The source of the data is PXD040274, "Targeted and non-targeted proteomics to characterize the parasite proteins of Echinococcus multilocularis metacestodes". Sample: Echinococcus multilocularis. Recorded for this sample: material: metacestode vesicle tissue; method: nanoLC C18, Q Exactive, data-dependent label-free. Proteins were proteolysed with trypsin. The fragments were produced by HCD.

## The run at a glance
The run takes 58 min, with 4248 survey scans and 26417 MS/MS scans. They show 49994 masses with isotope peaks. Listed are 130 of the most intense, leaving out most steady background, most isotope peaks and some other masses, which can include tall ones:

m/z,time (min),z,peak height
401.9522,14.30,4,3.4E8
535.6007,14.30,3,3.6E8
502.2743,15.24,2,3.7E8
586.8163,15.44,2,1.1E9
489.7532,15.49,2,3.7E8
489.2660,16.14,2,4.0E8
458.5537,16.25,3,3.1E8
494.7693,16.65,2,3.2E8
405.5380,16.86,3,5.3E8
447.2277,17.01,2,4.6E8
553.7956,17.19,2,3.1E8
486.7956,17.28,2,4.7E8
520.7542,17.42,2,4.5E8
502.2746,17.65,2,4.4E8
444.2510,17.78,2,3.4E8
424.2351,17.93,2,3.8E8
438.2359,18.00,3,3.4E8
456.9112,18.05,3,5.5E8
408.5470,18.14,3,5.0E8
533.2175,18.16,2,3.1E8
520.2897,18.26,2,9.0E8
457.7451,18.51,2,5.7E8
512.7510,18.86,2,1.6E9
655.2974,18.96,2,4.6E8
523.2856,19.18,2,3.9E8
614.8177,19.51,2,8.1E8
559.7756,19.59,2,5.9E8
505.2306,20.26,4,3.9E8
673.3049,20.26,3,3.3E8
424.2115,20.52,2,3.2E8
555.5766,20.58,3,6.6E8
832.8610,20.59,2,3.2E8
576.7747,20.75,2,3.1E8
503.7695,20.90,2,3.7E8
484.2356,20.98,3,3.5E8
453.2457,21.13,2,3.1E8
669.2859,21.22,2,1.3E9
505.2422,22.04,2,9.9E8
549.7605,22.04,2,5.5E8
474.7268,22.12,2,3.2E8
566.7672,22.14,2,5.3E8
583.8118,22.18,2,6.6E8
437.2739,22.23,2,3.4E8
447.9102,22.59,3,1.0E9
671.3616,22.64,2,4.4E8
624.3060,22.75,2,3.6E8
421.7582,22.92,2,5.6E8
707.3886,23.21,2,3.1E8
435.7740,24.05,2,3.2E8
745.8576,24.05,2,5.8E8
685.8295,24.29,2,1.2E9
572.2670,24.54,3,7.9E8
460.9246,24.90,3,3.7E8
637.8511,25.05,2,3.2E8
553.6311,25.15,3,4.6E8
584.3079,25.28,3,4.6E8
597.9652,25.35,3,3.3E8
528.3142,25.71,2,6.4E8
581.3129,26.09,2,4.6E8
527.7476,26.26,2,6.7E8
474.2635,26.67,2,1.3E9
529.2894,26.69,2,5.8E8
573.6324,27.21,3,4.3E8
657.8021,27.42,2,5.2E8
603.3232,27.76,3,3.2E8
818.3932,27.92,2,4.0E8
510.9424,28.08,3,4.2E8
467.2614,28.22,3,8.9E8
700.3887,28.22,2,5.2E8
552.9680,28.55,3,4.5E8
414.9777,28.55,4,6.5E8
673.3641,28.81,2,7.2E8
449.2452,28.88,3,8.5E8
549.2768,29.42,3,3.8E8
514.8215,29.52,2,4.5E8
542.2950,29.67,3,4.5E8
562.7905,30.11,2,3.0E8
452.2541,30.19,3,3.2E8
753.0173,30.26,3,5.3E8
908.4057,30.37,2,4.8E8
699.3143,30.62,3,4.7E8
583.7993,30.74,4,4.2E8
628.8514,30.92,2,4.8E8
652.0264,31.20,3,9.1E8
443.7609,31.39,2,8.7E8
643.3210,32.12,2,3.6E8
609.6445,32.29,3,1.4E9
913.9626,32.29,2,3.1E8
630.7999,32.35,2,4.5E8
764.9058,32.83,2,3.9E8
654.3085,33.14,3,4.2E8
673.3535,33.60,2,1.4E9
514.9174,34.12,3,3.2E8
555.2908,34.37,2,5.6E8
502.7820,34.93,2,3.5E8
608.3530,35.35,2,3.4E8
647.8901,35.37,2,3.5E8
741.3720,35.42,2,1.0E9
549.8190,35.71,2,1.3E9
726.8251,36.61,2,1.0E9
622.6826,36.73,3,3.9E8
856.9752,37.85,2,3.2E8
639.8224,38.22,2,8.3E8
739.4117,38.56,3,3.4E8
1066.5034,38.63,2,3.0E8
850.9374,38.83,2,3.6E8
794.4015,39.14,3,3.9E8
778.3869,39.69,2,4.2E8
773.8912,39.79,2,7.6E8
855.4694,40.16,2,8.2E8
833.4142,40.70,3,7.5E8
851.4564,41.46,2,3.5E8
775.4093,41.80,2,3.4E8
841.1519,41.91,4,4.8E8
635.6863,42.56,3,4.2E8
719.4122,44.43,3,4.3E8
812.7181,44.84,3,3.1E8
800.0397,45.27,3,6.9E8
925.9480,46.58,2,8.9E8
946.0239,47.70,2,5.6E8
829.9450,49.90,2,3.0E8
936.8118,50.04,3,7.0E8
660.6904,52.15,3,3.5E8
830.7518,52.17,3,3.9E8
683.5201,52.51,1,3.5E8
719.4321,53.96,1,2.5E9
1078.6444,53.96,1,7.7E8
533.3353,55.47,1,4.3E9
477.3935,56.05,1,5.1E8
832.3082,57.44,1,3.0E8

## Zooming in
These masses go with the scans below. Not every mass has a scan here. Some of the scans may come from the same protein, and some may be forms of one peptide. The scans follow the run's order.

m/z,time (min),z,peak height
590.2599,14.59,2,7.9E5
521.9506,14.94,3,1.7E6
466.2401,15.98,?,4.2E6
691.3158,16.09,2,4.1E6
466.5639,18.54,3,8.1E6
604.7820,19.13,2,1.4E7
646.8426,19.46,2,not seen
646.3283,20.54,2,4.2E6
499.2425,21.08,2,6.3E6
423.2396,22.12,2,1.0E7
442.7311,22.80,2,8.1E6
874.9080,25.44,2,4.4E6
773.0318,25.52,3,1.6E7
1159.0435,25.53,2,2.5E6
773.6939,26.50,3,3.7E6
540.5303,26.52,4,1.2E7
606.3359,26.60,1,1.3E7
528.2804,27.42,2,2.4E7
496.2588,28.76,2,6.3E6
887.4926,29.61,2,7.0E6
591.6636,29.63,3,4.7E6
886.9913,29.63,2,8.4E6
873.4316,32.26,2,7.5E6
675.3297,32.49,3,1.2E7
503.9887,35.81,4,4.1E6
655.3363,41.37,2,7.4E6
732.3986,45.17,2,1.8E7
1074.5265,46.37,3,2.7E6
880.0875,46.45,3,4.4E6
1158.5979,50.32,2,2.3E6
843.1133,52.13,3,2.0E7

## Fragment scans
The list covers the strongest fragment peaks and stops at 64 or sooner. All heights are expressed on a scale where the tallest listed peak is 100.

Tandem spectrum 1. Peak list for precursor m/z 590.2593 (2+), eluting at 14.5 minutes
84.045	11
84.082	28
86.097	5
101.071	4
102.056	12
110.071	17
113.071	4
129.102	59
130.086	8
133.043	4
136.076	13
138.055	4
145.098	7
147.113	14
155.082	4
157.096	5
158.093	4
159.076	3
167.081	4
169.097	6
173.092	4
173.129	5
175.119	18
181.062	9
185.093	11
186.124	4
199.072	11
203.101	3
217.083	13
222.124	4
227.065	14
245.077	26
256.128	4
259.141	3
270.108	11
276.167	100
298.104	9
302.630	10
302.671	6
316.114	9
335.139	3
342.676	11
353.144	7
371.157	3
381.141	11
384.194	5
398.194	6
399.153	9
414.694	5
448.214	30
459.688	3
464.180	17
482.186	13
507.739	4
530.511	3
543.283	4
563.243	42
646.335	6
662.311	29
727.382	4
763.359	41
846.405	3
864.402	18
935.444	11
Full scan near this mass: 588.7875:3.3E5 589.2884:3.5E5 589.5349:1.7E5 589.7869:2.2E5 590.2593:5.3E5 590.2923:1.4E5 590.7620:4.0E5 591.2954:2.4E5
Proposed peptides:
1. EDATTVDGDTR (almost certain, 99%)
Source protein: Formin proteiny 2 domain containing protein (EmuJ_001084800, A0A068YEZ1)
Ion assignments: imm E-H2O (84.045), a1 (102.056), int(AT-CO) (145.098), int(AT-H2O) (155.082), y1-NH3 (158.093), int(AT) (173.092), y1 (175.119), int(TT-H2O) (185.093), int(TT) (203.101), a2 (217.083), b2-H2O (227.065), b2 (245.077), y2-NH3 (259.141), y2 (276.167), b3-H2O (298.104), b3 (316.114), b4-H2O (399.153), y4 (448.214), y5 (563.243), y6 (662.311), y7 (763.359), y8 (864.402), y9 (935.444)

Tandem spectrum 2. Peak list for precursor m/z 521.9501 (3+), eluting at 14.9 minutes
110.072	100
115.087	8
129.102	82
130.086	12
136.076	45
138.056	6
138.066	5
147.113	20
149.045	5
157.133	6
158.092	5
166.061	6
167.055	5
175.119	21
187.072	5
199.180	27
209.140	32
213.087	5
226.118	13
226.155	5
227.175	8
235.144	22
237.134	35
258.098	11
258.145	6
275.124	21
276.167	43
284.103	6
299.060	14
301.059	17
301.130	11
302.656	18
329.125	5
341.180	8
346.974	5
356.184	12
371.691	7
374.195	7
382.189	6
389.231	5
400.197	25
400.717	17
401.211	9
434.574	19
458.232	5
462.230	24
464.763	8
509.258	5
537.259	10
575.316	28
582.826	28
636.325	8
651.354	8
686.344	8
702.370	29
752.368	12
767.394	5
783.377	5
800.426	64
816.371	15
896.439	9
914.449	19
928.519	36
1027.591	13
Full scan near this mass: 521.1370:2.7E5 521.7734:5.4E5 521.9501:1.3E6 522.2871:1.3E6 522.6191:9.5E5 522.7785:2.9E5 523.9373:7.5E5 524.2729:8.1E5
Proposed peptides:
1. VYHHVKPQLGETR (almost certain, 99%)
Source protein: Fibrillin 2 (EmuJ_001054000, A0A068YKN2)
Ion assignments: imm H (110.072), imm Y (136.076), y1-NH3 (158.092), y1 (175.119), int(GE) (187.072), int(HV-CO) (209.140), int(PQ) (226.118), int(KP) (226.155), a2 (235.144), int(HV) (237.134), int(HH) (275.124), y2 (276.167), int(YH) (301.130), b6-NH3^2 (374.195), b3-H2O (382.189), b3 (400.197), y7^2 (400.717), y11^3 (434.574), y4 (462.230), y8^2 (464.763), a4 (509.258), b4 (537.259), y5 (575.316), y10^2 (582.826), b5 (636.325), y11^2 (651.354), y6-NH3 (686.344), y7 (800.426), y8 (928.519), y9 (1027.591)

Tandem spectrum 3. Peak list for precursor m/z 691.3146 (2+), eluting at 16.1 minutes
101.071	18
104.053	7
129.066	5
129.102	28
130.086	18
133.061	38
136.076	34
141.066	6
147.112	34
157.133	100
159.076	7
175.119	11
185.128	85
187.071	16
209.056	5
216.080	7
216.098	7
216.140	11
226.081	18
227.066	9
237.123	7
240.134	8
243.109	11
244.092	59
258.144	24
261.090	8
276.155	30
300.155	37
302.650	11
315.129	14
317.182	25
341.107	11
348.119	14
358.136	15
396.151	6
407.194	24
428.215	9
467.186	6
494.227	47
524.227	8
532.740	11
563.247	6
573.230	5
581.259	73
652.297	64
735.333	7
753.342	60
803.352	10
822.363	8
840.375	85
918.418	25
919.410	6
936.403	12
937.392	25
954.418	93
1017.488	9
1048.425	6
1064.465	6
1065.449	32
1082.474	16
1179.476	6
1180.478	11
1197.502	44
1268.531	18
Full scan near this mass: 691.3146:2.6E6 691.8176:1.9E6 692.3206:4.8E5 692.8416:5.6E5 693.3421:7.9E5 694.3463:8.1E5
Proposed peptides:
1. LADQNSTASSMEK (almost certain, 99%)
Source protein: Formin proteiny 2 domain containing protein (EmuJ_001084800, A0A068YEZ1)
Ion assignments: imm Q (101.071), imm M (104.053), y1-H2O (129.102), y1-NH3 (130.086), int(AS-H2O) (141.066), y1 (147.112), a2 (157.133), int(AS) (159.076), b2 (185.128), int(AD) (187.071), int(DQ-CO) (216.098), int(QN) (243.109), int(DQ) (244.092), y2-H2O (258.144), int(ME) (261.090), y2 (276.155), b3 (300.155), int(ADQ) (315.129), int(SME) (348.119), int(DQN) (358.136), y3 (407.194), b4 (428.215), y4 (494.227), y10-H2O^2 (532.740), y5-H2O (563.247), y5 (581.259), y6 (652.297), y7-H2O (735.333), y7 (753.342), y8-H2O (822.363), y8 (840.375), y9-H2O (936.403), y9-NH3 (937.392), y9 (954.418), y10-H2O (1064.465), y10-NH3 (1065.449), y10 (1082.474), y11-NH3 (1180.478), y11 (1197.502), y12 (1268.531)

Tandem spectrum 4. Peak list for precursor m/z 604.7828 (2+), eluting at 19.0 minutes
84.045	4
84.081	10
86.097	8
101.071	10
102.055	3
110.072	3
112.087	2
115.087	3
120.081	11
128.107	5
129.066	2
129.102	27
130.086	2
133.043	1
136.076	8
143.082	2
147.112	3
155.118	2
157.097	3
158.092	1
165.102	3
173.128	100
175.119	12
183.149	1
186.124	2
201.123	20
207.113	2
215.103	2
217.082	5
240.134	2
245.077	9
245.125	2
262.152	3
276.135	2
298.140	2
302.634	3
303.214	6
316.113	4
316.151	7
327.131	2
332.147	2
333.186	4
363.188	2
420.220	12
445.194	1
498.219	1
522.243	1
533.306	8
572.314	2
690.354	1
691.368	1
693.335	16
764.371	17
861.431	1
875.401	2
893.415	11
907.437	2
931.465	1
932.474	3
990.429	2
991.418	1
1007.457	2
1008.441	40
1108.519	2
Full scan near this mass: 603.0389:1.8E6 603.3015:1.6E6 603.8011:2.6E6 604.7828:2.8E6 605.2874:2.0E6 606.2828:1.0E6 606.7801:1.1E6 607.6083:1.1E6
Proposed peptides:
1. TVDEAC(+57.02)LSASR (almost certain, 99%)
Source protein: Hydroxymethylglutaryl-CoA synthase (EmuJ_000283100, A0A068XUR4)
Ion assignments: imm E-H2O (84.045), imm L/I (86.097), imm E (102.055), imm R-NH3 (112.087), imm C(cam) (133.043), y1-NH3 (158.092), a2 (173.128), y1 (175.119), b2 (201.123), int(VD) (215.103), int(DE-CO) (217.082), int(DE) (245.077), y2-NH3 (245.125), y2 (262.152), b3-H2O (298.140), int(DEA) (316.113), b3 (316.151), y3 (333.186), y4 (420.220), b4 (445.194), b5-H2O (498.219), y5 (533.306), y6 (693.335), y7 (764.371), y8-H2O (875.401), y8 (893.415), y9-H2O (990.429), y9-NH3 (991.418), y9 (1008.441)

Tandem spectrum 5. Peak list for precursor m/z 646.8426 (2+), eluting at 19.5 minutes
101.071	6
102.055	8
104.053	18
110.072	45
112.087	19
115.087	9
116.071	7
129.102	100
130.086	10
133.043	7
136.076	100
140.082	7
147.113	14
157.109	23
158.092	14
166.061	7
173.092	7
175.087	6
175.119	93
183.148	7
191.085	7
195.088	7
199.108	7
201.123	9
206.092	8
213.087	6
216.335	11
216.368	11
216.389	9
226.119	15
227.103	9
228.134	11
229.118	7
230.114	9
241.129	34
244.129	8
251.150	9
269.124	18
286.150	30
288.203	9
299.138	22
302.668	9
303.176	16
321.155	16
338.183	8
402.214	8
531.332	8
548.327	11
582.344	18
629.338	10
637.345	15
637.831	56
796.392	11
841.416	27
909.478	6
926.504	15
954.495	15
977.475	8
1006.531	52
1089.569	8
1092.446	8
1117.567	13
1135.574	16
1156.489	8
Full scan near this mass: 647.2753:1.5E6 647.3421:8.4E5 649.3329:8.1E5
Proposed peptides:
1. REPLSSGNIYR as its M+1 isotope (almost certain, 99%)
Source protein: Fibrillin 2 (EmuJ_001054000, A0A068YKN2)
Ion assignments: imm E (102.055), imm R-NH3 (112.087), imm Y (136.076), y1-H2O (157.109), y1-NH3 (158.092), y1 (175.119), int(EP-CO) (199.108), int(LS) (201.123), int(EP) (227.103), int(NI) (228.134), b2-NH3 (269.124), b2 (286.150), y2-NH3 (321.155), y2 (338.183), prec-NH3^2 (637.831), y7 (796.392), b8 (841.416), y8 (909.478), a9 (926.504), b9 (954.495), y9 (1006.531), a10 (1089.569), b10 (1117.567), y10 (1135.574)

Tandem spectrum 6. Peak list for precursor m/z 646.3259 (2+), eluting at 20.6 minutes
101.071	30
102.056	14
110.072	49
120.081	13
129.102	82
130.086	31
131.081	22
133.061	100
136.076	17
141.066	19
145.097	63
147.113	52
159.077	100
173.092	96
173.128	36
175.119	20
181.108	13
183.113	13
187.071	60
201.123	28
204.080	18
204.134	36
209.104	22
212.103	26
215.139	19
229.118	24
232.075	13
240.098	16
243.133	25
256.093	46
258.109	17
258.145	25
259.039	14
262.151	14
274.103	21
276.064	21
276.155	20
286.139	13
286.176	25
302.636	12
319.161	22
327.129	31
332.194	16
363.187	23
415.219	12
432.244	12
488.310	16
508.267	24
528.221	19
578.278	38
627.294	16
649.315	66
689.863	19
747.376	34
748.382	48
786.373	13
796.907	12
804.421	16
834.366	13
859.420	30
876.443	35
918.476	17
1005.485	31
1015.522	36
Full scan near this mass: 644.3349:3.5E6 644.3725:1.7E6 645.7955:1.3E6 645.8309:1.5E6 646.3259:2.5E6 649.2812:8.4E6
Proposed peptides:
1. SIGSNC(+57.02)AVAVAGGK as its M+1 isotope (about even, 60%)
2. other (about even, 40%)
Source protein: Formin proteiny 2 domain containing protein (EmuJ_001084800, A0A068YEZ1), if the peptide is right
Ion assignments: y1-H2O (129.102), y1-NH3 (130.086), y1 (147.113), a2 (173.128), b2-H2O (183.113), b2 (201.123), y2 (204.134), b3 (258.145), y4 (332.194)

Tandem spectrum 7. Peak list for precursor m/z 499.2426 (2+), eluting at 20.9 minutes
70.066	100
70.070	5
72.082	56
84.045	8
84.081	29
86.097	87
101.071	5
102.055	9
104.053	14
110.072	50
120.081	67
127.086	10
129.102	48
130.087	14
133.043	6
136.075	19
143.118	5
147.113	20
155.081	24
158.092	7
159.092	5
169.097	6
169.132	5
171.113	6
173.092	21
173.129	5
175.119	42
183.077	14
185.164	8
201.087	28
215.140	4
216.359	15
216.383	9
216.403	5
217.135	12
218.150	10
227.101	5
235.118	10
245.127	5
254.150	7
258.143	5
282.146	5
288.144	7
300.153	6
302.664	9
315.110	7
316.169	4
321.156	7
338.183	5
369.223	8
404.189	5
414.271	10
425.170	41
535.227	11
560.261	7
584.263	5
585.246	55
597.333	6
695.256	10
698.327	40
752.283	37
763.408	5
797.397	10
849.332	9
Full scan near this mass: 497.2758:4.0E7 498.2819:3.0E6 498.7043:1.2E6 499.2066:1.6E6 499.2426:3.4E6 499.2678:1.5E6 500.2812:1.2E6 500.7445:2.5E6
Proposed peptides:
1. EAVLSC(+57.02)YR (almost certain, 99%)
Source protein: Hydroxymethylglutaryl-CoA synthase (EmuJ_000283100, A0A068XUR4)
Ion assignments: imm V (72.082), imm E-H2O (84.045), imm L/I (86.097), a1 (102.055), imm C(cam) (133.043), imm Y (136.075), y1-NH3 (158.092), a2 (173.092), y1 (175.119), b2-H2O (183.077), b2 (201.087), b3-H2O (282.146), b3 (300.153), y2-NH3 (321.156), y2 (338.183), y4 (585.246), y5 (698.327), y6 (797.397)
Likely co-fragmented peptide: FPGC(+57.02)MNDR (2+), giving b2 (245.127), y3 (404.189), y4 (535.227), y5 (695.256), y6 (752.283), y7 (849.332)

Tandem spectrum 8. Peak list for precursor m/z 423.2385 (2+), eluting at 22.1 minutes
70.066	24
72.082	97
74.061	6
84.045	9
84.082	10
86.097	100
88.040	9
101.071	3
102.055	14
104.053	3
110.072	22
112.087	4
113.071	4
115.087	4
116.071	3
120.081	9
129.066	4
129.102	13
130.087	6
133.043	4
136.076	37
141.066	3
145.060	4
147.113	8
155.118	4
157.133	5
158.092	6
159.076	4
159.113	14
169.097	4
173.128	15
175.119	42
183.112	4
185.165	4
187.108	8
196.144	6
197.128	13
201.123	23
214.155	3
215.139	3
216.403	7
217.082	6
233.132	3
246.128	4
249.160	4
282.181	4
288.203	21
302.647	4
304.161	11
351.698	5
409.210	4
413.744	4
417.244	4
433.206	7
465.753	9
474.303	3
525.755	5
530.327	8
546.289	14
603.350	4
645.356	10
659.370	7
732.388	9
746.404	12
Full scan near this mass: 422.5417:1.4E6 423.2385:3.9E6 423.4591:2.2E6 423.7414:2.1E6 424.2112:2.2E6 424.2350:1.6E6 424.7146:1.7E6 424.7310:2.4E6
Proposed peptides:
1. LSVLEER (highly likely, 85%)
2. ISVEELR (less likely, 5%)
Another sequence also explains some of the peaks.
Source protein: 40S ribosomal protein S4 (A0A068Y6Z3)
Ion assignments for the leading candidate: imm V (72.082), imm E-H2O (84.045), imm L/I (86.097), imm E (102.055), imm R-NH3 (112.087), y1-NH3 (158.092), int(SV-CO) (159.113), int(SV-H2O) (169.097), a2 (173.128), y1 (175.119), b2-H2O (183.112), int(SV) (187.108), b2 (201.123), b3-H2O (282.181), y2 (304.161), y3 (433.206), y4 (546.289), y5 (645.356), y6 (732.388)

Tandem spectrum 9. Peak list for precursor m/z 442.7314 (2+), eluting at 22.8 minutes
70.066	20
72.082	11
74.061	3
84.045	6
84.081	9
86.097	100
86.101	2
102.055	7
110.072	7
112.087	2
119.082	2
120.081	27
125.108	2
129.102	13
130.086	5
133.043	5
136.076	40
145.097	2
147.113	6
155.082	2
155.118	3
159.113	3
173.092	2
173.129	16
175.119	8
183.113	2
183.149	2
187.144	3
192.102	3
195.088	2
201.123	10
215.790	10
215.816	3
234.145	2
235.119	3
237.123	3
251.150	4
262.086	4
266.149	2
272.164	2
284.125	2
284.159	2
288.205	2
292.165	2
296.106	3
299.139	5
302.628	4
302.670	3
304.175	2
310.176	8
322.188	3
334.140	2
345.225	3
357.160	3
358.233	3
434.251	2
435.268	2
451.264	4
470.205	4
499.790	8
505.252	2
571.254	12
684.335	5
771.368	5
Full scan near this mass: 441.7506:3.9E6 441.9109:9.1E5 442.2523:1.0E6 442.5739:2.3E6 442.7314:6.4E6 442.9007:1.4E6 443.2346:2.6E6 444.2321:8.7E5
Proposed peptides:
1. LSITC(+57.02)YK (almost certain, 99%)
Source protein: Hydroxymethylglutaryl-CoA synthase (EmuJ_000283100, A0A068XUR4)
Ion assignments: imm T (74.061), imm K-NH3 (84.081), imm L/I (86.097), y1-H2O (129.102), y1-NH3 (130.086), imm C(cam) (133.043), imm Y (136.076), y1 (147.113), a2 (173.129), b2-H2O (183.113), b2 (201.123), int(TC(+57.02)) (262.086), y2-H2O (292.165), y2 (310.176), y3 (470.205), y4 (571.254), y5 (684.335), y6 (771.368)
Likely co-fragmented peptide: HLALEEEC(+57.02)GIR (3+), giving y1 (175.119), b2 (251.150), y2 (288.205), b3 (322.188), y3 (345.225), b4 (435.268), y4 (505.252)

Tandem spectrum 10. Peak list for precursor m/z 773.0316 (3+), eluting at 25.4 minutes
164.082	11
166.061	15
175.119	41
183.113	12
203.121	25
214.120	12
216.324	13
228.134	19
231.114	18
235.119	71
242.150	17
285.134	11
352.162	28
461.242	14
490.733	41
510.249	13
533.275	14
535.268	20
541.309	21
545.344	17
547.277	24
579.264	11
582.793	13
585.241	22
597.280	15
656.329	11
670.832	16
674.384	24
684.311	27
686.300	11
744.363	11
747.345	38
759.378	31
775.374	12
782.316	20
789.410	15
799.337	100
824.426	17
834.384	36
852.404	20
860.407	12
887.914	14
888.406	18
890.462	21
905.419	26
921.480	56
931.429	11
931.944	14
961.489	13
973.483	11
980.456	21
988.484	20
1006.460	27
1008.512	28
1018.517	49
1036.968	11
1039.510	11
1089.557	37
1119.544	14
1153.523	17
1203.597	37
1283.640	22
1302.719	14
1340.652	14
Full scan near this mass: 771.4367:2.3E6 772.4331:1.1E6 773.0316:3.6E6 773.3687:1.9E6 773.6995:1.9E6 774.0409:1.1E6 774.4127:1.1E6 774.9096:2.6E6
Proposed peptides:
1. AGVNNSASEFHNAGATDESALVR (almost certain, 99%)
Source protein: Hydroxymethylglutaryl-CoA synthase (EmuJ_000283100, A0A068XUR4)
Ion assignments: y1 (175.119), b3 (228.134), y5 (545.344), y13^2 (670.832), y6 (674.384), y14^2 (744.363), y7 (789.410), y16^2 (852.404), y17^2 (887.914), y8 (890.462), y18^2 (931.429), y9 (961.489), y10 (1018.517), y20-NH3^2 (1036.968), y11 (1089.557), y12 (1203.597), y13 (1340.652)

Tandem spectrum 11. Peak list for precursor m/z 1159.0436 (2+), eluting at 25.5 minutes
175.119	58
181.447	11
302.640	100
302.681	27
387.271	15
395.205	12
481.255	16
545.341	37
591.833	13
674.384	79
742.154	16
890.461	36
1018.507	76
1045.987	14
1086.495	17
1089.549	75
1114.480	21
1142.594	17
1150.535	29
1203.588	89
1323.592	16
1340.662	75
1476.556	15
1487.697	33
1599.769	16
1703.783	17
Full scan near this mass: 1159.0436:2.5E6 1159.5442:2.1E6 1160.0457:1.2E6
The same neutral mass as scan 10, in a different charge state and at about the same time. Shared peaks include scan 10's y1, y5, y6, y8, y10, y11, y12 and y13.
Proposed peptides:
1. AGVNNSASEFHNAGATDESALVR (almost certain, 99%)
Source protein: Hydroxymethylglutaryl-CoA synthase (EmuJ_000283100, A0A068XUR4)
Ion assignments: y1 (175.119), y3 (387.271), y5 (545.341), y6 (674.384), y8 (890.461), y10 (1018.507), y21-NH3^2 (1086.495), y11 (1089.549), b11 (1114.480), prec-NH3^2 (1150.535), y12 (1203.588), y13 (1340.662), y14 (1487.697), y15-NH3 (1599.769), y16 (1703.783)

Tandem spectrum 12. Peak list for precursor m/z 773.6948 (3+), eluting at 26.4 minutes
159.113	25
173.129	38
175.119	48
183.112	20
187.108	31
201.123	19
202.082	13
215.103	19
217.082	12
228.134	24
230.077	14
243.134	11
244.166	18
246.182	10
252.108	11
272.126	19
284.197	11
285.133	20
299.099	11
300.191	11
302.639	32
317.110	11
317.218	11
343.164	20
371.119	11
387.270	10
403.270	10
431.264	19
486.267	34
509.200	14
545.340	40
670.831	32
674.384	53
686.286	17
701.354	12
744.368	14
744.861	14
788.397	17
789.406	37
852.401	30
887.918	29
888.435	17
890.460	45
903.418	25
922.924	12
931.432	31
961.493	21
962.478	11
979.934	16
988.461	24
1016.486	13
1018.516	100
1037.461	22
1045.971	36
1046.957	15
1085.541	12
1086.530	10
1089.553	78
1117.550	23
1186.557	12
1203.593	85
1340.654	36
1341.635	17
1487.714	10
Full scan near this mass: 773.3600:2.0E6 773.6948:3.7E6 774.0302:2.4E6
Proposed peptides:
1. AGVN(+0.98)NSASEFHNAGATDESALVR as its M+1 isotope (highly likely, 85%)
2. other (less likely, 15%)
Source protein: Hydroxymethylglutaryl-CoA synthase (EmuJ_000283100, A0A068XUR4)
Ion assignments: y1 (175.119), int(VN(+0.98)-CO) (187.108), int(NS) (202.082), int(VN(+0.98)) (215.103), int(SE) (217.082), b3 (228.134), int(N(+0.98)N) (230.077), int(HN) (252.108), int(GVN(+0.98)) (272.126), int(ALV) (284.197), int(FH) (285.133), int(N(+0.98)NS-H2O) (299.099), int(N(+0.98)NS) (317.110), b4 (343.164), y3 (387.270), y5 (545.340), y13^2 (670.831), y6 (674.384), y14^2 (744.368), y7 (789.406), y16^2 (852.401), y17^2 (887.918), y8 (890.460), y18-NH3^2 (922.924), y18^2 (931.432), y9 (961.493), y19-NH3^2 (979.934), y19^2 (988.461), y10 (1018.516), y20-NH3^2 (1037.461), y20^2 (1045.971), y11 (1089.553), y12-NH3 (1186.557), y12 (1203.593), y13 (1340.654), y14 (1487.714)

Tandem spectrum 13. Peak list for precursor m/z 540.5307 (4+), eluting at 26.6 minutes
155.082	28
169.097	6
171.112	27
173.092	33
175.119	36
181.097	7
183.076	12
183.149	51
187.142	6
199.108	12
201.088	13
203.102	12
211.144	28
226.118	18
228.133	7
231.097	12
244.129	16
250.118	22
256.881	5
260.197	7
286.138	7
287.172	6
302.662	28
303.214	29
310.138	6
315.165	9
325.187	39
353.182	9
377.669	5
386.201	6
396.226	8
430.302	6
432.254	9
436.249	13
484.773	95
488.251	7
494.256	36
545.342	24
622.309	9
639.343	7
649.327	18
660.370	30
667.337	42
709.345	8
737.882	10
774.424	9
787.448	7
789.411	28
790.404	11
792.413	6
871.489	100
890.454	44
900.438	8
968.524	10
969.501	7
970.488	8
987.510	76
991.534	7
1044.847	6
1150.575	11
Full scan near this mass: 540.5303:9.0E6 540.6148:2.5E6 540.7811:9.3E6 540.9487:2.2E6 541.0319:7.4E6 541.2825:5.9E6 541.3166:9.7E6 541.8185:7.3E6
Proposed peptides:
1. EAAVDKAPLNYPTEDLEKR (almost certain, 99%)
Source protein: Hydroxymethylglutaryl-CoA synthase (EmuJ_000283100, A0A068XUR4)
Ion assignments: int(AP) (169.097), int(AV) (171.112), a2 (173.092), y1 (175.119), int(PT-H2O) (181.097), b2-H2O (183.076), int(PL-CO) (183.149), int(PT) (199.108), b2 (201.088), int(TE-CO) (203.102), int(PL) (211.144), int(LN) (228.133), int(TE) (231.097), a3 (244.129), int(AVD) (286.138), y2 (303.214), int(DKA) (315.165), int(PLN) (325.187), b4-H2O (353.182), y6-H2O^2 (386.201), int(APLN) (396.226), y3 (432.254), int(PLNY) (488.251), y8^2 (494.256), y4 (545.342), y5 (660.370), b7-H2O (667.337), y12^2 (737.882), y6 (789.411), y7 (890.454), y8-H2O (969.501), y8-NH3 (970.488), y8 (987.510), y9 (1150.575)

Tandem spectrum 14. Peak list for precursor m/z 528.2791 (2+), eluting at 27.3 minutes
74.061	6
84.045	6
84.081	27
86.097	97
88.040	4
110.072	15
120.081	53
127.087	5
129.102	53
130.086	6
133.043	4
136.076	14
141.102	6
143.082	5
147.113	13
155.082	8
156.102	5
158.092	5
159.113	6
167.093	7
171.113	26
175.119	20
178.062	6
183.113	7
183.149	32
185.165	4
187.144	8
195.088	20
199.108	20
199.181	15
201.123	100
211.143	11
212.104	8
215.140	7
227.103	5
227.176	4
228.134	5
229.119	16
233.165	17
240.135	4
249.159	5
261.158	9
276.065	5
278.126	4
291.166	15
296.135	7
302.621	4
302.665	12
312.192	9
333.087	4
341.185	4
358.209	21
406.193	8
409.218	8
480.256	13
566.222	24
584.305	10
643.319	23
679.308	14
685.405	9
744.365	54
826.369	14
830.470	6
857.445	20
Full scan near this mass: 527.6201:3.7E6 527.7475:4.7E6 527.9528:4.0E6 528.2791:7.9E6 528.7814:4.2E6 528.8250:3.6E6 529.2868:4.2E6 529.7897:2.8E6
Proposed peptides:
1. TPITYASFR (almost certain, 99%)
Source protein: Hydroxymethylglutaryl-CoA synthase (EmuJ_000283100, A0A068XUR4)
Ion assignments: a1 (74.061), imm L/I (86.097), imm F (120.081), imm Y (136.076), y1-NH3 (158.092), a2 (171.113), y1 (175.119), b2 (199.108), b3 (312.192), y3 (409.218), y4 (480.256), y5 (643.319), y6 (744.365), y7 (857.445)
Likely co-fragmented peptide: DIFIC(+57.02)DGSK (2+), giving y1 (147.113), b2 (229.119), y3 (291.166), y4 (406.193), y5 (566.222), y6 (679.308)

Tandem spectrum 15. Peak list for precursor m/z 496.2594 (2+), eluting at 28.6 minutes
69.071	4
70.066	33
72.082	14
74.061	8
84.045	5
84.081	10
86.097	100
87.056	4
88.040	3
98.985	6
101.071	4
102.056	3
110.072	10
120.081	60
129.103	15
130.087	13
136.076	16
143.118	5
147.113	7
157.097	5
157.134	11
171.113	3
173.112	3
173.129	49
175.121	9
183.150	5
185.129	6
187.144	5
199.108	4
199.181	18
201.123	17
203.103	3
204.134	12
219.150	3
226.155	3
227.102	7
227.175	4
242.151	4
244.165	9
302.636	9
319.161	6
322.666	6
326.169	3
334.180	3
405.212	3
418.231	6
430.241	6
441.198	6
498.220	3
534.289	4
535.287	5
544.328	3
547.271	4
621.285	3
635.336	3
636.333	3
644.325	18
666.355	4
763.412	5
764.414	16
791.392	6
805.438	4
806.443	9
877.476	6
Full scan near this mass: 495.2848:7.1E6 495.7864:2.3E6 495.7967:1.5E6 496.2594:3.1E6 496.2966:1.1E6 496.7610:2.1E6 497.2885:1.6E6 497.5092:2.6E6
Proposed peptides:
1. SIFPEVDGK (almost certain, 99%)
Source protein: Hydroxymethylglutaryl-CoA synthase (EmuJ_000283100, A0A068XUR4)
Ion assignments: imm P (70.066), imm V (72.082), imm E-H2O (84.045), imm K-NH3 (84.081), imm L/I (86.097), imm D (88.040), imm E (102.056), imm F (120.081), y1-H2O (129.103), y1-NH3 (130.087), y1 (147.113), a2 (173.129), int(PE-CO) (199.108), b2 (201.123), y2 (204.134), int(PE) (227.102), y3 (319.161), y6^2 (322.666), int(PEV) (326.169), y4 (418.231), int(PEVD) (441.198), int(PEVDG) (498.220), y5 (547.271), y6 (644.325), y7 (791.392)

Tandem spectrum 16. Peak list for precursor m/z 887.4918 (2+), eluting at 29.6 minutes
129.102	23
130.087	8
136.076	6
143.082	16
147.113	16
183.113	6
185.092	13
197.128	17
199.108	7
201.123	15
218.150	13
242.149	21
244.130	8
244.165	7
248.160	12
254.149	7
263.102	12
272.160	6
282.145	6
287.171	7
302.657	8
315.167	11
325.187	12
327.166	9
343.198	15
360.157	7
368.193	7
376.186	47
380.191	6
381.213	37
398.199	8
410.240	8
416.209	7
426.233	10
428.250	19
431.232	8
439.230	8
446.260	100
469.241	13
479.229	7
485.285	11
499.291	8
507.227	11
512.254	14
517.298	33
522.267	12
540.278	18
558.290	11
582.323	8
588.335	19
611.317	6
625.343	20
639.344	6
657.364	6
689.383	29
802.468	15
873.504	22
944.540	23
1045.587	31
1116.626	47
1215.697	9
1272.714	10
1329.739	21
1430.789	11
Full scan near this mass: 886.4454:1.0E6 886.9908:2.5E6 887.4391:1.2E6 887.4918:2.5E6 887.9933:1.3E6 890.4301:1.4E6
Proposed peptides:
1. AAVTTGGVATAALTAAPTTK as its M+1 isotope (almost certain, 99%)
Source protein: Hydroxymethylglutaryl-CoA synthase (EmuJ_000283100, A0A068XUR4)
Ion assignments: y1-H2O (129.102), y1-NH3 (130.087), b2 (143.082), y1 (147.113), int(VT-H2O) (183.113), int(PT) (199.108), int(VT) (201.123), b3 (242.149), int(ATA) (244.130), y2 (248.160), int(AVT-H2O) (254.149), int(AVT) (272.160), int(TGGV) (315.167), b4-H2O (325.187), b4 (343.198), b5-H2O (426.233), y4-H2O (428.250), y4 (446.260), y5-H2O (499.291), y5 (517.298), b7-H2O (540.278), b7 (558.290), y6 (588.335), b8-H2O (639.344), y7 (689.383), y8 (802.468), y9 (873.504), y10 (944.540), y11 (1045.587), y12 (1116.626), y13 (1215.697), y14 (1272.714), y15 (1329.739), y16 (1430.789)

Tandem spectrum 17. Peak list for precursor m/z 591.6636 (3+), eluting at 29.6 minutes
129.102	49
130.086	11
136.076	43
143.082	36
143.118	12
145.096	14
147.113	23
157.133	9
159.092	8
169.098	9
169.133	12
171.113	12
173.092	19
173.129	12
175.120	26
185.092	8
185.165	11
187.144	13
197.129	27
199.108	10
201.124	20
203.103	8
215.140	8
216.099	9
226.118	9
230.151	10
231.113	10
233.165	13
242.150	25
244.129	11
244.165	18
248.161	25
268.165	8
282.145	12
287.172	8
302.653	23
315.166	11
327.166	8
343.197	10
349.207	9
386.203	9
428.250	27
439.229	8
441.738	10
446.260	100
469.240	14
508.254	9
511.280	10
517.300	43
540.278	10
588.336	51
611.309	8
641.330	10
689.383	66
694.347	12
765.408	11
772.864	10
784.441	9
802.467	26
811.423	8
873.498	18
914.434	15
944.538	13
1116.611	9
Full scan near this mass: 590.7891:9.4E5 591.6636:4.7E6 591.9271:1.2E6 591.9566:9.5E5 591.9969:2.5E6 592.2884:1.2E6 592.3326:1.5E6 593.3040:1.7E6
Proposed peptides:
1. AAVTTGGVATAALTAAPTTK (almost certain, 99%)
Source protein: Hydroxymethylglutaryl-CoA synthase (EmuJ_000283100, A0A068XUR4)
Ion assignments: y1-H2O (129.102), y1-NH3 (130.086), b2 (143.082), int(AV-CO) (143.118), int(AT-CO) (145.096), y1 (147.113), int(AP) (169.098), int(AV) (171.113), int(AT) (173.092), int(VT-CO) (173.129), int(TT-H2O) (185.092), int(LT-CO) (187.144), int(LT-H2O) (197.129), int(PT) (199.108), int(VT) (201.124), int(TT) (203.103), int(LT) (215.140), int(TGG) (216.099), int(ATA-H2O) (226.118), y2-H2O (230.151), b3 (242.150), int(ATA) (244.129), y2 (248.161), int(TGGV) (315.166), b4 (343.197), y3 (349.207), y4-H2O (428.250), y4 (446.260), y17^3 (511.280), y5 (517.300), b7-H2O (540.278), y6 (588.336), y7 (689.383), y8 (802.467), b10-H2O (811.423), y9 (873.498), y10 (944.538)

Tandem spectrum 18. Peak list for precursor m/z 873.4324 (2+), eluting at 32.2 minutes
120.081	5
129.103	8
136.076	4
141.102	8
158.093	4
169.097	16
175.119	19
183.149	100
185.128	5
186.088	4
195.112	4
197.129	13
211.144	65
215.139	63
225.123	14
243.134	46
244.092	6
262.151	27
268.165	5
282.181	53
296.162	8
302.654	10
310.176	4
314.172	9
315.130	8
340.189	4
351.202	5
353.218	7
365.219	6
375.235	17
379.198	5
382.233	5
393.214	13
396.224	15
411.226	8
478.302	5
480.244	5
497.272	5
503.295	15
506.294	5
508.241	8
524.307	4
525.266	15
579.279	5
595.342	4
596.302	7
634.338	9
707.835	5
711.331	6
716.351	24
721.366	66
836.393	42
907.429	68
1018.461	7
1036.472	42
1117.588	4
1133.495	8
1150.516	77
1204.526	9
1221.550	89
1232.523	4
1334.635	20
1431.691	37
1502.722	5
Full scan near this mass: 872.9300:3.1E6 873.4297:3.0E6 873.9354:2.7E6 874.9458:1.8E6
Proposed peptides:
1. ELAPLANEADSMQISR as its M+1 isotope (almost certain, 99%)
Source protein: Hydroxymethylglutaryl-CoA synthase (EmuJ_000283100, A0A068XUR4)
Ion assignments: int(AP-CO) (141.102), y1-NH3 (158.093), int(AP) (169.097), y1 (175.119), int(PL-CO) (183.149), int(LA) (185.128), int(AN) (186.088), int(PL) (211.144), a2 (215.139), b2-H2O (225.123), b2 (243.134), int(NE) (244.092), y2 (262.151), int(LAP) (282.181), b3-H2O (296.162), b3 (314.172), int(ANE) (315.130), int(APLA) (353.218), y3 (375.235), b4-H2O (393.214), int(PLAN) (396.224), b4 (411.226), y4 (503.295), b5-H2O (506.294), b5 (524.307), int(PLANE) (525.266), b6 (595.342), int(PLANEA) (596.302), y5 (634.338), y13-NH3^2 (707.835), y13^2 (716.351), y6 (721.366), y7 (836.393), y8 (907.429), y9-H2O (1018.461), y9 (1036.472), y10-NH3 (1133.495), y10 (1150.516), y11-NH3 (1204.526), y11 (1221.550), y12 (1334.635), y13 (1431.691), y14 (1502.722)

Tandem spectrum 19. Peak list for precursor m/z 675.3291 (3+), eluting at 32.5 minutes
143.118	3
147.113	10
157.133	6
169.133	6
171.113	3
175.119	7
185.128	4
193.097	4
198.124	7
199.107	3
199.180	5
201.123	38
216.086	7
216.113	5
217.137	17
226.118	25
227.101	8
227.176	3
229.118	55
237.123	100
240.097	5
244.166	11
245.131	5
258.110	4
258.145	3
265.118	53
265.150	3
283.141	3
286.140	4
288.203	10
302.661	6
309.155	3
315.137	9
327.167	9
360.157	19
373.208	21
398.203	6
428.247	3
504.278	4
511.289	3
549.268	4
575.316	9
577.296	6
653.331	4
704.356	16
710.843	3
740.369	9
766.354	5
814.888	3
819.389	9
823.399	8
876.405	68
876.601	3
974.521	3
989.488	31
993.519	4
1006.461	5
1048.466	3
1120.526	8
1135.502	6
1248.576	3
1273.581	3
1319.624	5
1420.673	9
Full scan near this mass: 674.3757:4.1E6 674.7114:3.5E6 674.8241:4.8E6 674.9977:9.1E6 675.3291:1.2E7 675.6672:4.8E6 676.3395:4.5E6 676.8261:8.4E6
Proposed peptides:
1. TYIPQTAIEEHYGFPEK as its M+1 isotope (highly likely, 90%)
Source protein: Hydroxymethylglutaryl-CoA synthase (EmuJ_000283100, A0A068XUR4)
Ion assignments: y1 (147.113), a2 (237.123), y2-H2O (258.145), b2 (265.118), int(PQT-H2O) (309.155), int(PQT) (327.167), y3 (373.208), int(PQTA) (398.203), int(PQTAI) (511.289), y14^3 (549.268), y5 (577.296), b6 (704.356), y12^2 (710.843), y6 (740.369), y13-NH3^2 (766.354), y14-NH3^2 (814.888), y14^2 (823.399), y8 (1006.461), y9 (1135.502), y10 (1248.576), y11 (1319.624), y12 (1420.673)

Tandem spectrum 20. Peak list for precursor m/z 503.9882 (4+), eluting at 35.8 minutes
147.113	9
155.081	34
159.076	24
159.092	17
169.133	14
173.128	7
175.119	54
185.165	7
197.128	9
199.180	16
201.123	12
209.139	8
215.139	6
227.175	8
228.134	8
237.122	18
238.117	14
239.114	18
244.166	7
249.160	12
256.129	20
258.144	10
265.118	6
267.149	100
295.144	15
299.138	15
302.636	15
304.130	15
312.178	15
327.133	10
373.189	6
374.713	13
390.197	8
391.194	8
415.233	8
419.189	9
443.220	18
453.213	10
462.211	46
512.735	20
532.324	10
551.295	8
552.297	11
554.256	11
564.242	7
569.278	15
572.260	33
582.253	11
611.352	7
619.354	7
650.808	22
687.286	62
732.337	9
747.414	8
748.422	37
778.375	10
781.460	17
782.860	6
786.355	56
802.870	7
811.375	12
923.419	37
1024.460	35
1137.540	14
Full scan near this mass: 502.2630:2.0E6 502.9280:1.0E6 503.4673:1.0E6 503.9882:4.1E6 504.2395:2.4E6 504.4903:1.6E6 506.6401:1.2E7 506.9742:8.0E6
Proposed peptides:
1. FFPGTYYLTHVDEMHR (almost certain, 99%)
Source protein: Hydroxymethylglutaryl-CoA synthase (EmuJ_000283100, A0A068XUR4)
Ion assignments: int(PG) (155.081), int(GT) (159.076), y1 (175.119), int(LT-H2O) (197.128), int(LT) (215.139), int(TY-CO) (237.122), int(PGT-H2O) (238.117), int(TH) (239.114), int(PGT) (256.129), int(TY) (265.118), a2 (267.149), b2 (295.144), int(YY-CO) (299.138), y2 (312.178), int(YY) (327.133), int(PGTY) (419.189), y3 (443.220), y7^2 (462.211), y8^2 (512.735), y9^2 (569.278), y4 (572.260), int(PGTYY) (582.253), y10^2 (650.808), y5 (687.286), y11^2 (732.337), y12^2 (782.860), y6 (786.355), y13^2 (811.375), y7 (923.419), y8 (1024.460), y9 (1137.540)

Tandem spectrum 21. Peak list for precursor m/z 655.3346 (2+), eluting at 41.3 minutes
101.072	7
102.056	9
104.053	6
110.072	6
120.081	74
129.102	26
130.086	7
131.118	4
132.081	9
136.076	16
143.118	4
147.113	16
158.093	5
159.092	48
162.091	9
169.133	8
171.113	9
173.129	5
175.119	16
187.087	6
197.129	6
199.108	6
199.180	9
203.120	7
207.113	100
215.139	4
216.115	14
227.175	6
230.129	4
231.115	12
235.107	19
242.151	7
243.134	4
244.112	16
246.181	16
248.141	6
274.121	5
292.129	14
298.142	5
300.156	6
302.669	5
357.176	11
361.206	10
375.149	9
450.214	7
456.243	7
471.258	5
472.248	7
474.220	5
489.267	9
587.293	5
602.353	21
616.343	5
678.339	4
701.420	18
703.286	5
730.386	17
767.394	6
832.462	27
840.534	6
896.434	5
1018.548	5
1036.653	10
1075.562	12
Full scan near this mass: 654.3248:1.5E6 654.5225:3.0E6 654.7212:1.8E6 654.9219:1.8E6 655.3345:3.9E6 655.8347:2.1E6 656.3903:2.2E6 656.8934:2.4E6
Proposed peptides:
1. SFGWMVLQDVK (almost certain, 99%)
Source protein: Hydroxymethylglutaryl-CoA synthase (EmuJ_000283100, A0A068XUR4)
Ion assignments: imm Q (101.072), imm M (104.053), imm F (120.081), y1-H2O (129.102), y1-NH3 (130.086), y1 (147.113), imm W (159.092), int(MV-CO) (203.120), a2 (207.113), int(MV) (231.115), b2 (235.107), int(LQ) (242.151), y2 (246.181), b3-H2O (274.121), b3 (292.129), int(LQD) (357.176), y3 (361.206), int(GWM) (375.149), int(VLQD) (456.243), y4-H2O (471.258), int(GWMV) (474.220), y4 (489.267), y5 (602.353), y6 (701.420), y7 (832.462), y8 (1018.548), y9 (1075.562)

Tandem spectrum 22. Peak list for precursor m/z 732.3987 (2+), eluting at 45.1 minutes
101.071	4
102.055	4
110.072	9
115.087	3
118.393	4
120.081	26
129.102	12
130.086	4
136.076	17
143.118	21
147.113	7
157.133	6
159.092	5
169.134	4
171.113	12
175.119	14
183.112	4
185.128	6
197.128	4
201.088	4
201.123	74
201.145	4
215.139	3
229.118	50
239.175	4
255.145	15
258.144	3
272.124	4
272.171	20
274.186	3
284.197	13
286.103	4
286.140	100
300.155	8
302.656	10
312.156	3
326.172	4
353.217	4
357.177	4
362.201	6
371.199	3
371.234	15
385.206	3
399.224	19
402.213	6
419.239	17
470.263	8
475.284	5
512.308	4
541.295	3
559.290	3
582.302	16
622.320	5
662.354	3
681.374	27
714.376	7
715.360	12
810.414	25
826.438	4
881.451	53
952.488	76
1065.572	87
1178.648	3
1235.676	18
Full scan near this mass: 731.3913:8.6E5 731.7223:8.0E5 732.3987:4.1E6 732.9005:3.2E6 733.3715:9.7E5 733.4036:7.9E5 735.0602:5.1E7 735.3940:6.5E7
Proposed peptides:
1. DIGILAAEVYFPR (almost certain, 99%)
Source protein: Hydroxymethylglutaryl-CoA synthase (EmuJ_000283100, A0A068XUR4)
Ion assignments: imm E (102.055), imm F (120.081), imm Y (136.076), int(IG-CO) (143.118), int(LA-CO) (157.133), int(IG) (171.113), y1 (175.119), int(LA) (185.128), int(AE) (201.088), a2 (201.123), b2 (229.118), y2-NH3 (255.145), a3 (258.144), int(AAE) (272.124), y2 (272.171), int(IGI) (284.197), b3 (286.140), int(AEV) (300.155), int(LAAE) (385.206), b4 (399.224), y3-NH3 (402.213), y3 (419.239), b5 (512.308), y4 (582.302), y5 (681.374), y6 (810.414), y7 (881.451), y8 (952.488), y9 (1065.572), y10 (1178.648), y11 (1235.676)

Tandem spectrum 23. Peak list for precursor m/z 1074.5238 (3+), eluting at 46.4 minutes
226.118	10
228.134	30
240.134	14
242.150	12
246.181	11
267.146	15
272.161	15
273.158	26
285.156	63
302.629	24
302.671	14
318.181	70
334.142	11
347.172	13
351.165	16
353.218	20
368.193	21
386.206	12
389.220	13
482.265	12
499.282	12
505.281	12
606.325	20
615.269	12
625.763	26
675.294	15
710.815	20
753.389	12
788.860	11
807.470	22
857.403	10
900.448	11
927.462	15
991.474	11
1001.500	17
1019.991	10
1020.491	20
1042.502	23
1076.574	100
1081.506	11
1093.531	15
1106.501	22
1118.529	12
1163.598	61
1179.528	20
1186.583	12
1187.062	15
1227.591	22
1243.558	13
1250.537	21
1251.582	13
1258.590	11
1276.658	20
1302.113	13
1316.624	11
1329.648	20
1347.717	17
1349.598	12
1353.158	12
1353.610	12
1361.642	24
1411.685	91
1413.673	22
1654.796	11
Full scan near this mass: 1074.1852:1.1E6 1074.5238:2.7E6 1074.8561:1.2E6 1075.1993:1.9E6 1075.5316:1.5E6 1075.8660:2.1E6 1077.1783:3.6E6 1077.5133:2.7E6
Proposed peptides:
1. GIFAQTTEWFGEAQN(+0.98)KPSPETFFTC(+57.02)VVK as its M+1 isotope (about even, 55%)
2. GIFAQTTEWFGEAQNKPSPETFFTC(+57.02)VVK as its M+2 isotope (less likely, 35%)
Either deamidation, or the instrument picked a heavier isotope.
Source protein: Formin proteiny 2 domain containing protein (EmuJ_001084800, A0A068YEZ1)
Ion assignments for the leading candidate: y2 (246.181), b3 (318.181), int(FGE) (334.142), int(FAQ) (347.172), y6-H2O^2 (368.193), b4 (389.220), y4 (505.281), y5 (606.325), y6 (753.389), y7 (900.448), y16^2 (927.462), y8 (1001.500), y18^2 (1020.491), y20^2 (1187.062), y10 (1227.591), y21^2 (1251.582), y22^2 (1302.113), b12-H2O (1349.598), y12 (1411.685), y14 (1654.796)

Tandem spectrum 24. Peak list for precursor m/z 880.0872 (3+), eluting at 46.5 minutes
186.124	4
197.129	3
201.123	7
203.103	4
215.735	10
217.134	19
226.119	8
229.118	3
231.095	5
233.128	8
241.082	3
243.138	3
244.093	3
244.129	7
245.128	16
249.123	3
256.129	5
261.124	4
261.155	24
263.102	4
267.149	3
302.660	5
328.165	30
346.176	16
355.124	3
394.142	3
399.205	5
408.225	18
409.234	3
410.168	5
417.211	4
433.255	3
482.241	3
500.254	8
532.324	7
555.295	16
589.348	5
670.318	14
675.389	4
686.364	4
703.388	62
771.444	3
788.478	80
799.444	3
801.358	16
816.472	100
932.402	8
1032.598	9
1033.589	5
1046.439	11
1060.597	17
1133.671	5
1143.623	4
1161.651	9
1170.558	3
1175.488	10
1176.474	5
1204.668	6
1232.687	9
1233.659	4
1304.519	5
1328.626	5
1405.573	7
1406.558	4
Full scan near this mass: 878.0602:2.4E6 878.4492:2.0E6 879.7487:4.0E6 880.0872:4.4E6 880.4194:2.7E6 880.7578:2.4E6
Proposed peptides: not identified

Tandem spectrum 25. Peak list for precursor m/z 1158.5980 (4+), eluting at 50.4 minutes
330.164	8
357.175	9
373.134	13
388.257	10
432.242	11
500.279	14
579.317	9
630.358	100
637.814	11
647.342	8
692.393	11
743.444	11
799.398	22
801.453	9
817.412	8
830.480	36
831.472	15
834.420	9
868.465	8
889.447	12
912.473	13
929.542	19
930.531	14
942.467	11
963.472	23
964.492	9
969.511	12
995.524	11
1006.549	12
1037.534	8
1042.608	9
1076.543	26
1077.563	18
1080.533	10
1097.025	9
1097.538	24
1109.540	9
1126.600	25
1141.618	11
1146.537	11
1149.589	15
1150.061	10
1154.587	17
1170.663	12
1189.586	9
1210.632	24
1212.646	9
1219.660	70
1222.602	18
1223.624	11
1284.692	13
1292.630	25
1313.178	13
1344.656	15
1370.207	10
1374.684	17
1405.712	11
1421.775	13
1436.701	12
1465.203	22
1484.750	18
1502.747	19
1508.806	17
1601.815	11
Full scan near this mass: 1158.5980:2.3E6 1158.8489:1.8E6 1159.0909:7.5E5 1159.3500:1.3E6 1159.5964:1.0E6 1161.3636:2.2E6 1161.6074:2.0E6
Proposed peptides: no peptide assigned

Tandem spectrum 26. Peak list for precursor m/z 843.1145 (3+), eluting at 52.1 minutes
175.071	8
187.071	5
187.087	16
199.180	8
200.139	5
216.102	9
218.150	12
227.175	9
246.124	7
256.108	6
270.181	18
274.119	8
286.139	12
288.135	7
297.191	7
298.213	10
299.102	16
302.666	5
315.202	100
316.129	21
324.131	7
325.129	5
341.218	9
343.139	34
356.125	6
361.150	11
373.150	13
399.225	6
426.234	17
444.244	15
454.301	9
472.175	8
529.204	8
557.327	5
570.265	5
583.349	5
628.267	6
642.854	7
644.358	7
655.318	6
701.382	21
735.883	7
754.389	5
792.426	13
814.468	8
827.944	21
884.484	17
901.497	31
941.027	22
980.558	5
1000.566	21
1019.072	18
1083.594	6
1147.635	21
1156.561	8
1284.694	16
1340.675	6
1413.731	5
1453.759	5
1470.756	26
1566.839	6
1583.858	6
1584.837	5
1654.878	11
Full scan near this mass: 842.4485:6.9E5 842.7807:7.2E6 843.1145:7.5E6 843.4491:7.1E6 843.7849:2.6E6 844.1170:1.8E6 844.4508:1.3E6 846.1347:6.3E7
Proposed peptides:
1. SSWEGVLIAIGEHFVSLGSIEPAK as its M+1 isotope (highly likely, 90%)
Ion assignments: b2 (175.071), int(EG) (187.071), int(LI-CO) (199.180), y2-H2O (200.139), y2 (218.150), int(LI) (227.175), int(SW-CO) (246.124), int(SW-H2O) (256.108), int(GVL) (270.181), int(SW) (274.119), int(EGV) (286.139), int(WE-CO) (288.135), y3-H2O (297.191), int(LIA) (298.213), y3 (315.202), int(WE) (316.129), int(GEH) (324.131), b3-H2O (343.139), b3 (361.150), int(WEG) (373.150), y8-NH3^2 (399.225), y4-H2O (426.234), y4 (444.244), b5-H2O (529.204), y5 (557.327), b6-H2O (628.267), y12^2 (642.854), y6 (644.358), y7 (701.382), y14^2 (735.883), y15^2 (792.426), y8 (814.468), y16^2 (827.944), y17^2 (884.484), y9 (901.497), y18^2 (941.027), y10 (1000.566), y20^2 (1019.072), y21^2 (1083.594), y11 (1147.635), y12 (1284.694), y13 (1413.731), y14 (1470.756), y16 (1654.878)

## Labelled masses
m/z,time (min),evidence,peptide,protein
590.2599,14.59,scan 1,EDATTVDGDTR,Formin proteiny 2 domain containing protein (A0A068YEZ1)
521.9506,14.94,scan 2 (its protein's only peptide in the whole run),VYHHVKPQLGETR,Fibrillin 2 (A0A068YKN2) (rests on one peptide)
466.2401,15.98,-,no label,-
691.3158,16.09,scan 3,LADQNSTASSMEK,Formin proteiny 2 domain containing protein (A0A068YEZ1)
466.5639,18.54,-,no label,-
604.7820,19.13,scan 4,TVDEAC(+57.02)LSASR,Hydroxymethylglutaryl-CoA synthase (A0A068XUR4)
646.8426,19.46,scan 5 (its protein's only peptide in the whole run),REPLSSGNIYR as its M+1 isotope,Fibrillin 2 (A0A068YKN2) (rests on one peptide)
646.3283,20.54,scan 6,SIGSNC(+57.02)AVAVAGGK as its M+1 isotope (uncertain),"Formin proteiny 2 domain containing protein (A0A068YEZ1), if the peptide is right"
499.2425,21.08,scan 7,EAVLSC(+57.02)YR,Hydroxymethylglutaryl-CoA synthase (A0A068XUR4)
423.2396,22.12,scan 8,LSVLEER,40S ribosomal protein S4 (A0A068Y6Z3)
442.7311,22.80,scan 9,LSITC(+57.02)YK,Hydroxymethylglutaryl-CoA synthase (A0A068XUR4)
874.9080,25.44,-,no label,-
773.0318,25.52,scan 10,AGVNNSASEFHNAGATDESALVR,Hydroxymethylglutaryl-CoA synthase (A0A068XUR4)
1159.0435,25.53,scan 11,AGVNNSASEFHNAGATDESALVR,Hydroxymethylglutaryl-CoA synthase (A0A068XUR4)
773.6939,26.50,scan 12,AGVN(+0.98)NSASEFHNAGATDESALVR as its M+1 isotope,Hydroxymethylglutaryl-CoA synthase (A0A068XUR4)
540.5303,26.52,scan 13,EAAVDKAPLNYPTEDLEKR,Hydroxymethylglutaryl-CoA synthase (A0A068XUR4)
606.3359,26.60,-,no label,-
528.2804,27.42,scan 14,TPITYASFR,Hydroxymethylglutaryl-CoA synthase (A0A068XUR4)
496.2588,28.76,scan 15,SIFPEVDGK,Hydroxymethylglutaryl-CoA synthase (A0A068XUR4)
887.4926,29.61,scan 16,AAVTTGGVATAALTAAPTTK as its M+1 isotope,Hydroxymethylglutaryl-CoA synthase (A0A068XUR4)
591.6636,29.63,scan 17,AAVTTGGVATAALTAAPTTK,Hydroxymethylglutaryl-CoA synthase (A0A068XUR4)
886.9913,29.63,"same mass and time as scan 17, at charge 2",AAVTTGGVATAALTAAPTTK,Hydroxymethylglutaryl-CoA synthase (A0A068XUR4)
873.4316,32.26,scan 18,ELAPLANEADSMQISR as its M+1 isotope,Hydroxymethylglutaryl-CoA synthase (A0A068XUR4)
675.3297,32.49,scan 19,TYIPQTAIEEHYGFPEK as its M+1 isotope,Hydroxymethylglutaryl-CoA synthase (A0A068XUR4)
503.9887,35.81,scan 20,FFPGTYYLTHVDEMHR,Hydroxymethylglutaryl-CoA synthase (A0A068XUR4)
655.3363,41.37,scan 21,SFGWMVLQDVK,Hydroxymethylglutaryl-CoA synthase (A0A068XUR4)
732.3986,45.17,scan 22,DIGILAAEVYFPR,Hydroxymethylglutaryl-CoA synthase (A0A068XUR4)
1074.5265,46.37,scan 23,GIFAQTTEWFGEAQN(+0.98)KPSPETFFTC(+57.02)VVK as its M+1 isotope (uncertain),Formin proteiny 2 domain containing protein (A0A068YEZ1)
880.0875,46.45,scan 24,no label,-
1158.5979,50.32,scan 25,no label,-
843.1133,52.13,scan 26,SSWEGVLIAIGEHFVSLGSIEPAK as its M+1 isotope,-

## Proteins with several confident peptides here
- Scans 1, 3 and 23: 3 peptides of Formin proteiny 2 domain containing protein (EmuJ_001084800, A0A068YEZ1). These scans cover residues 465-477, 632-642 and 914-941 of its 1124 residues. Scan 6 may belong here too.
- Scans 2 and 5: 2 peptides of Fibrillin 2 (EmuJ_001054000, A0A068YKN2). These scans cover residues 431-441 and 454-466 of its 535 residues.
- Scans 4, 7, 9, 10, 11, 12, 13, 14, 15, 16, 17, 18, 19, 20, 21 and 22: 13 peptides of Hydroxymethylglutaryl-CoA synthase (EmuJ_000283100, A0A068XUR4). These scans cover residues 4-33, 198-221, 264-344, 433-441 and 448-482 of its 491 residues.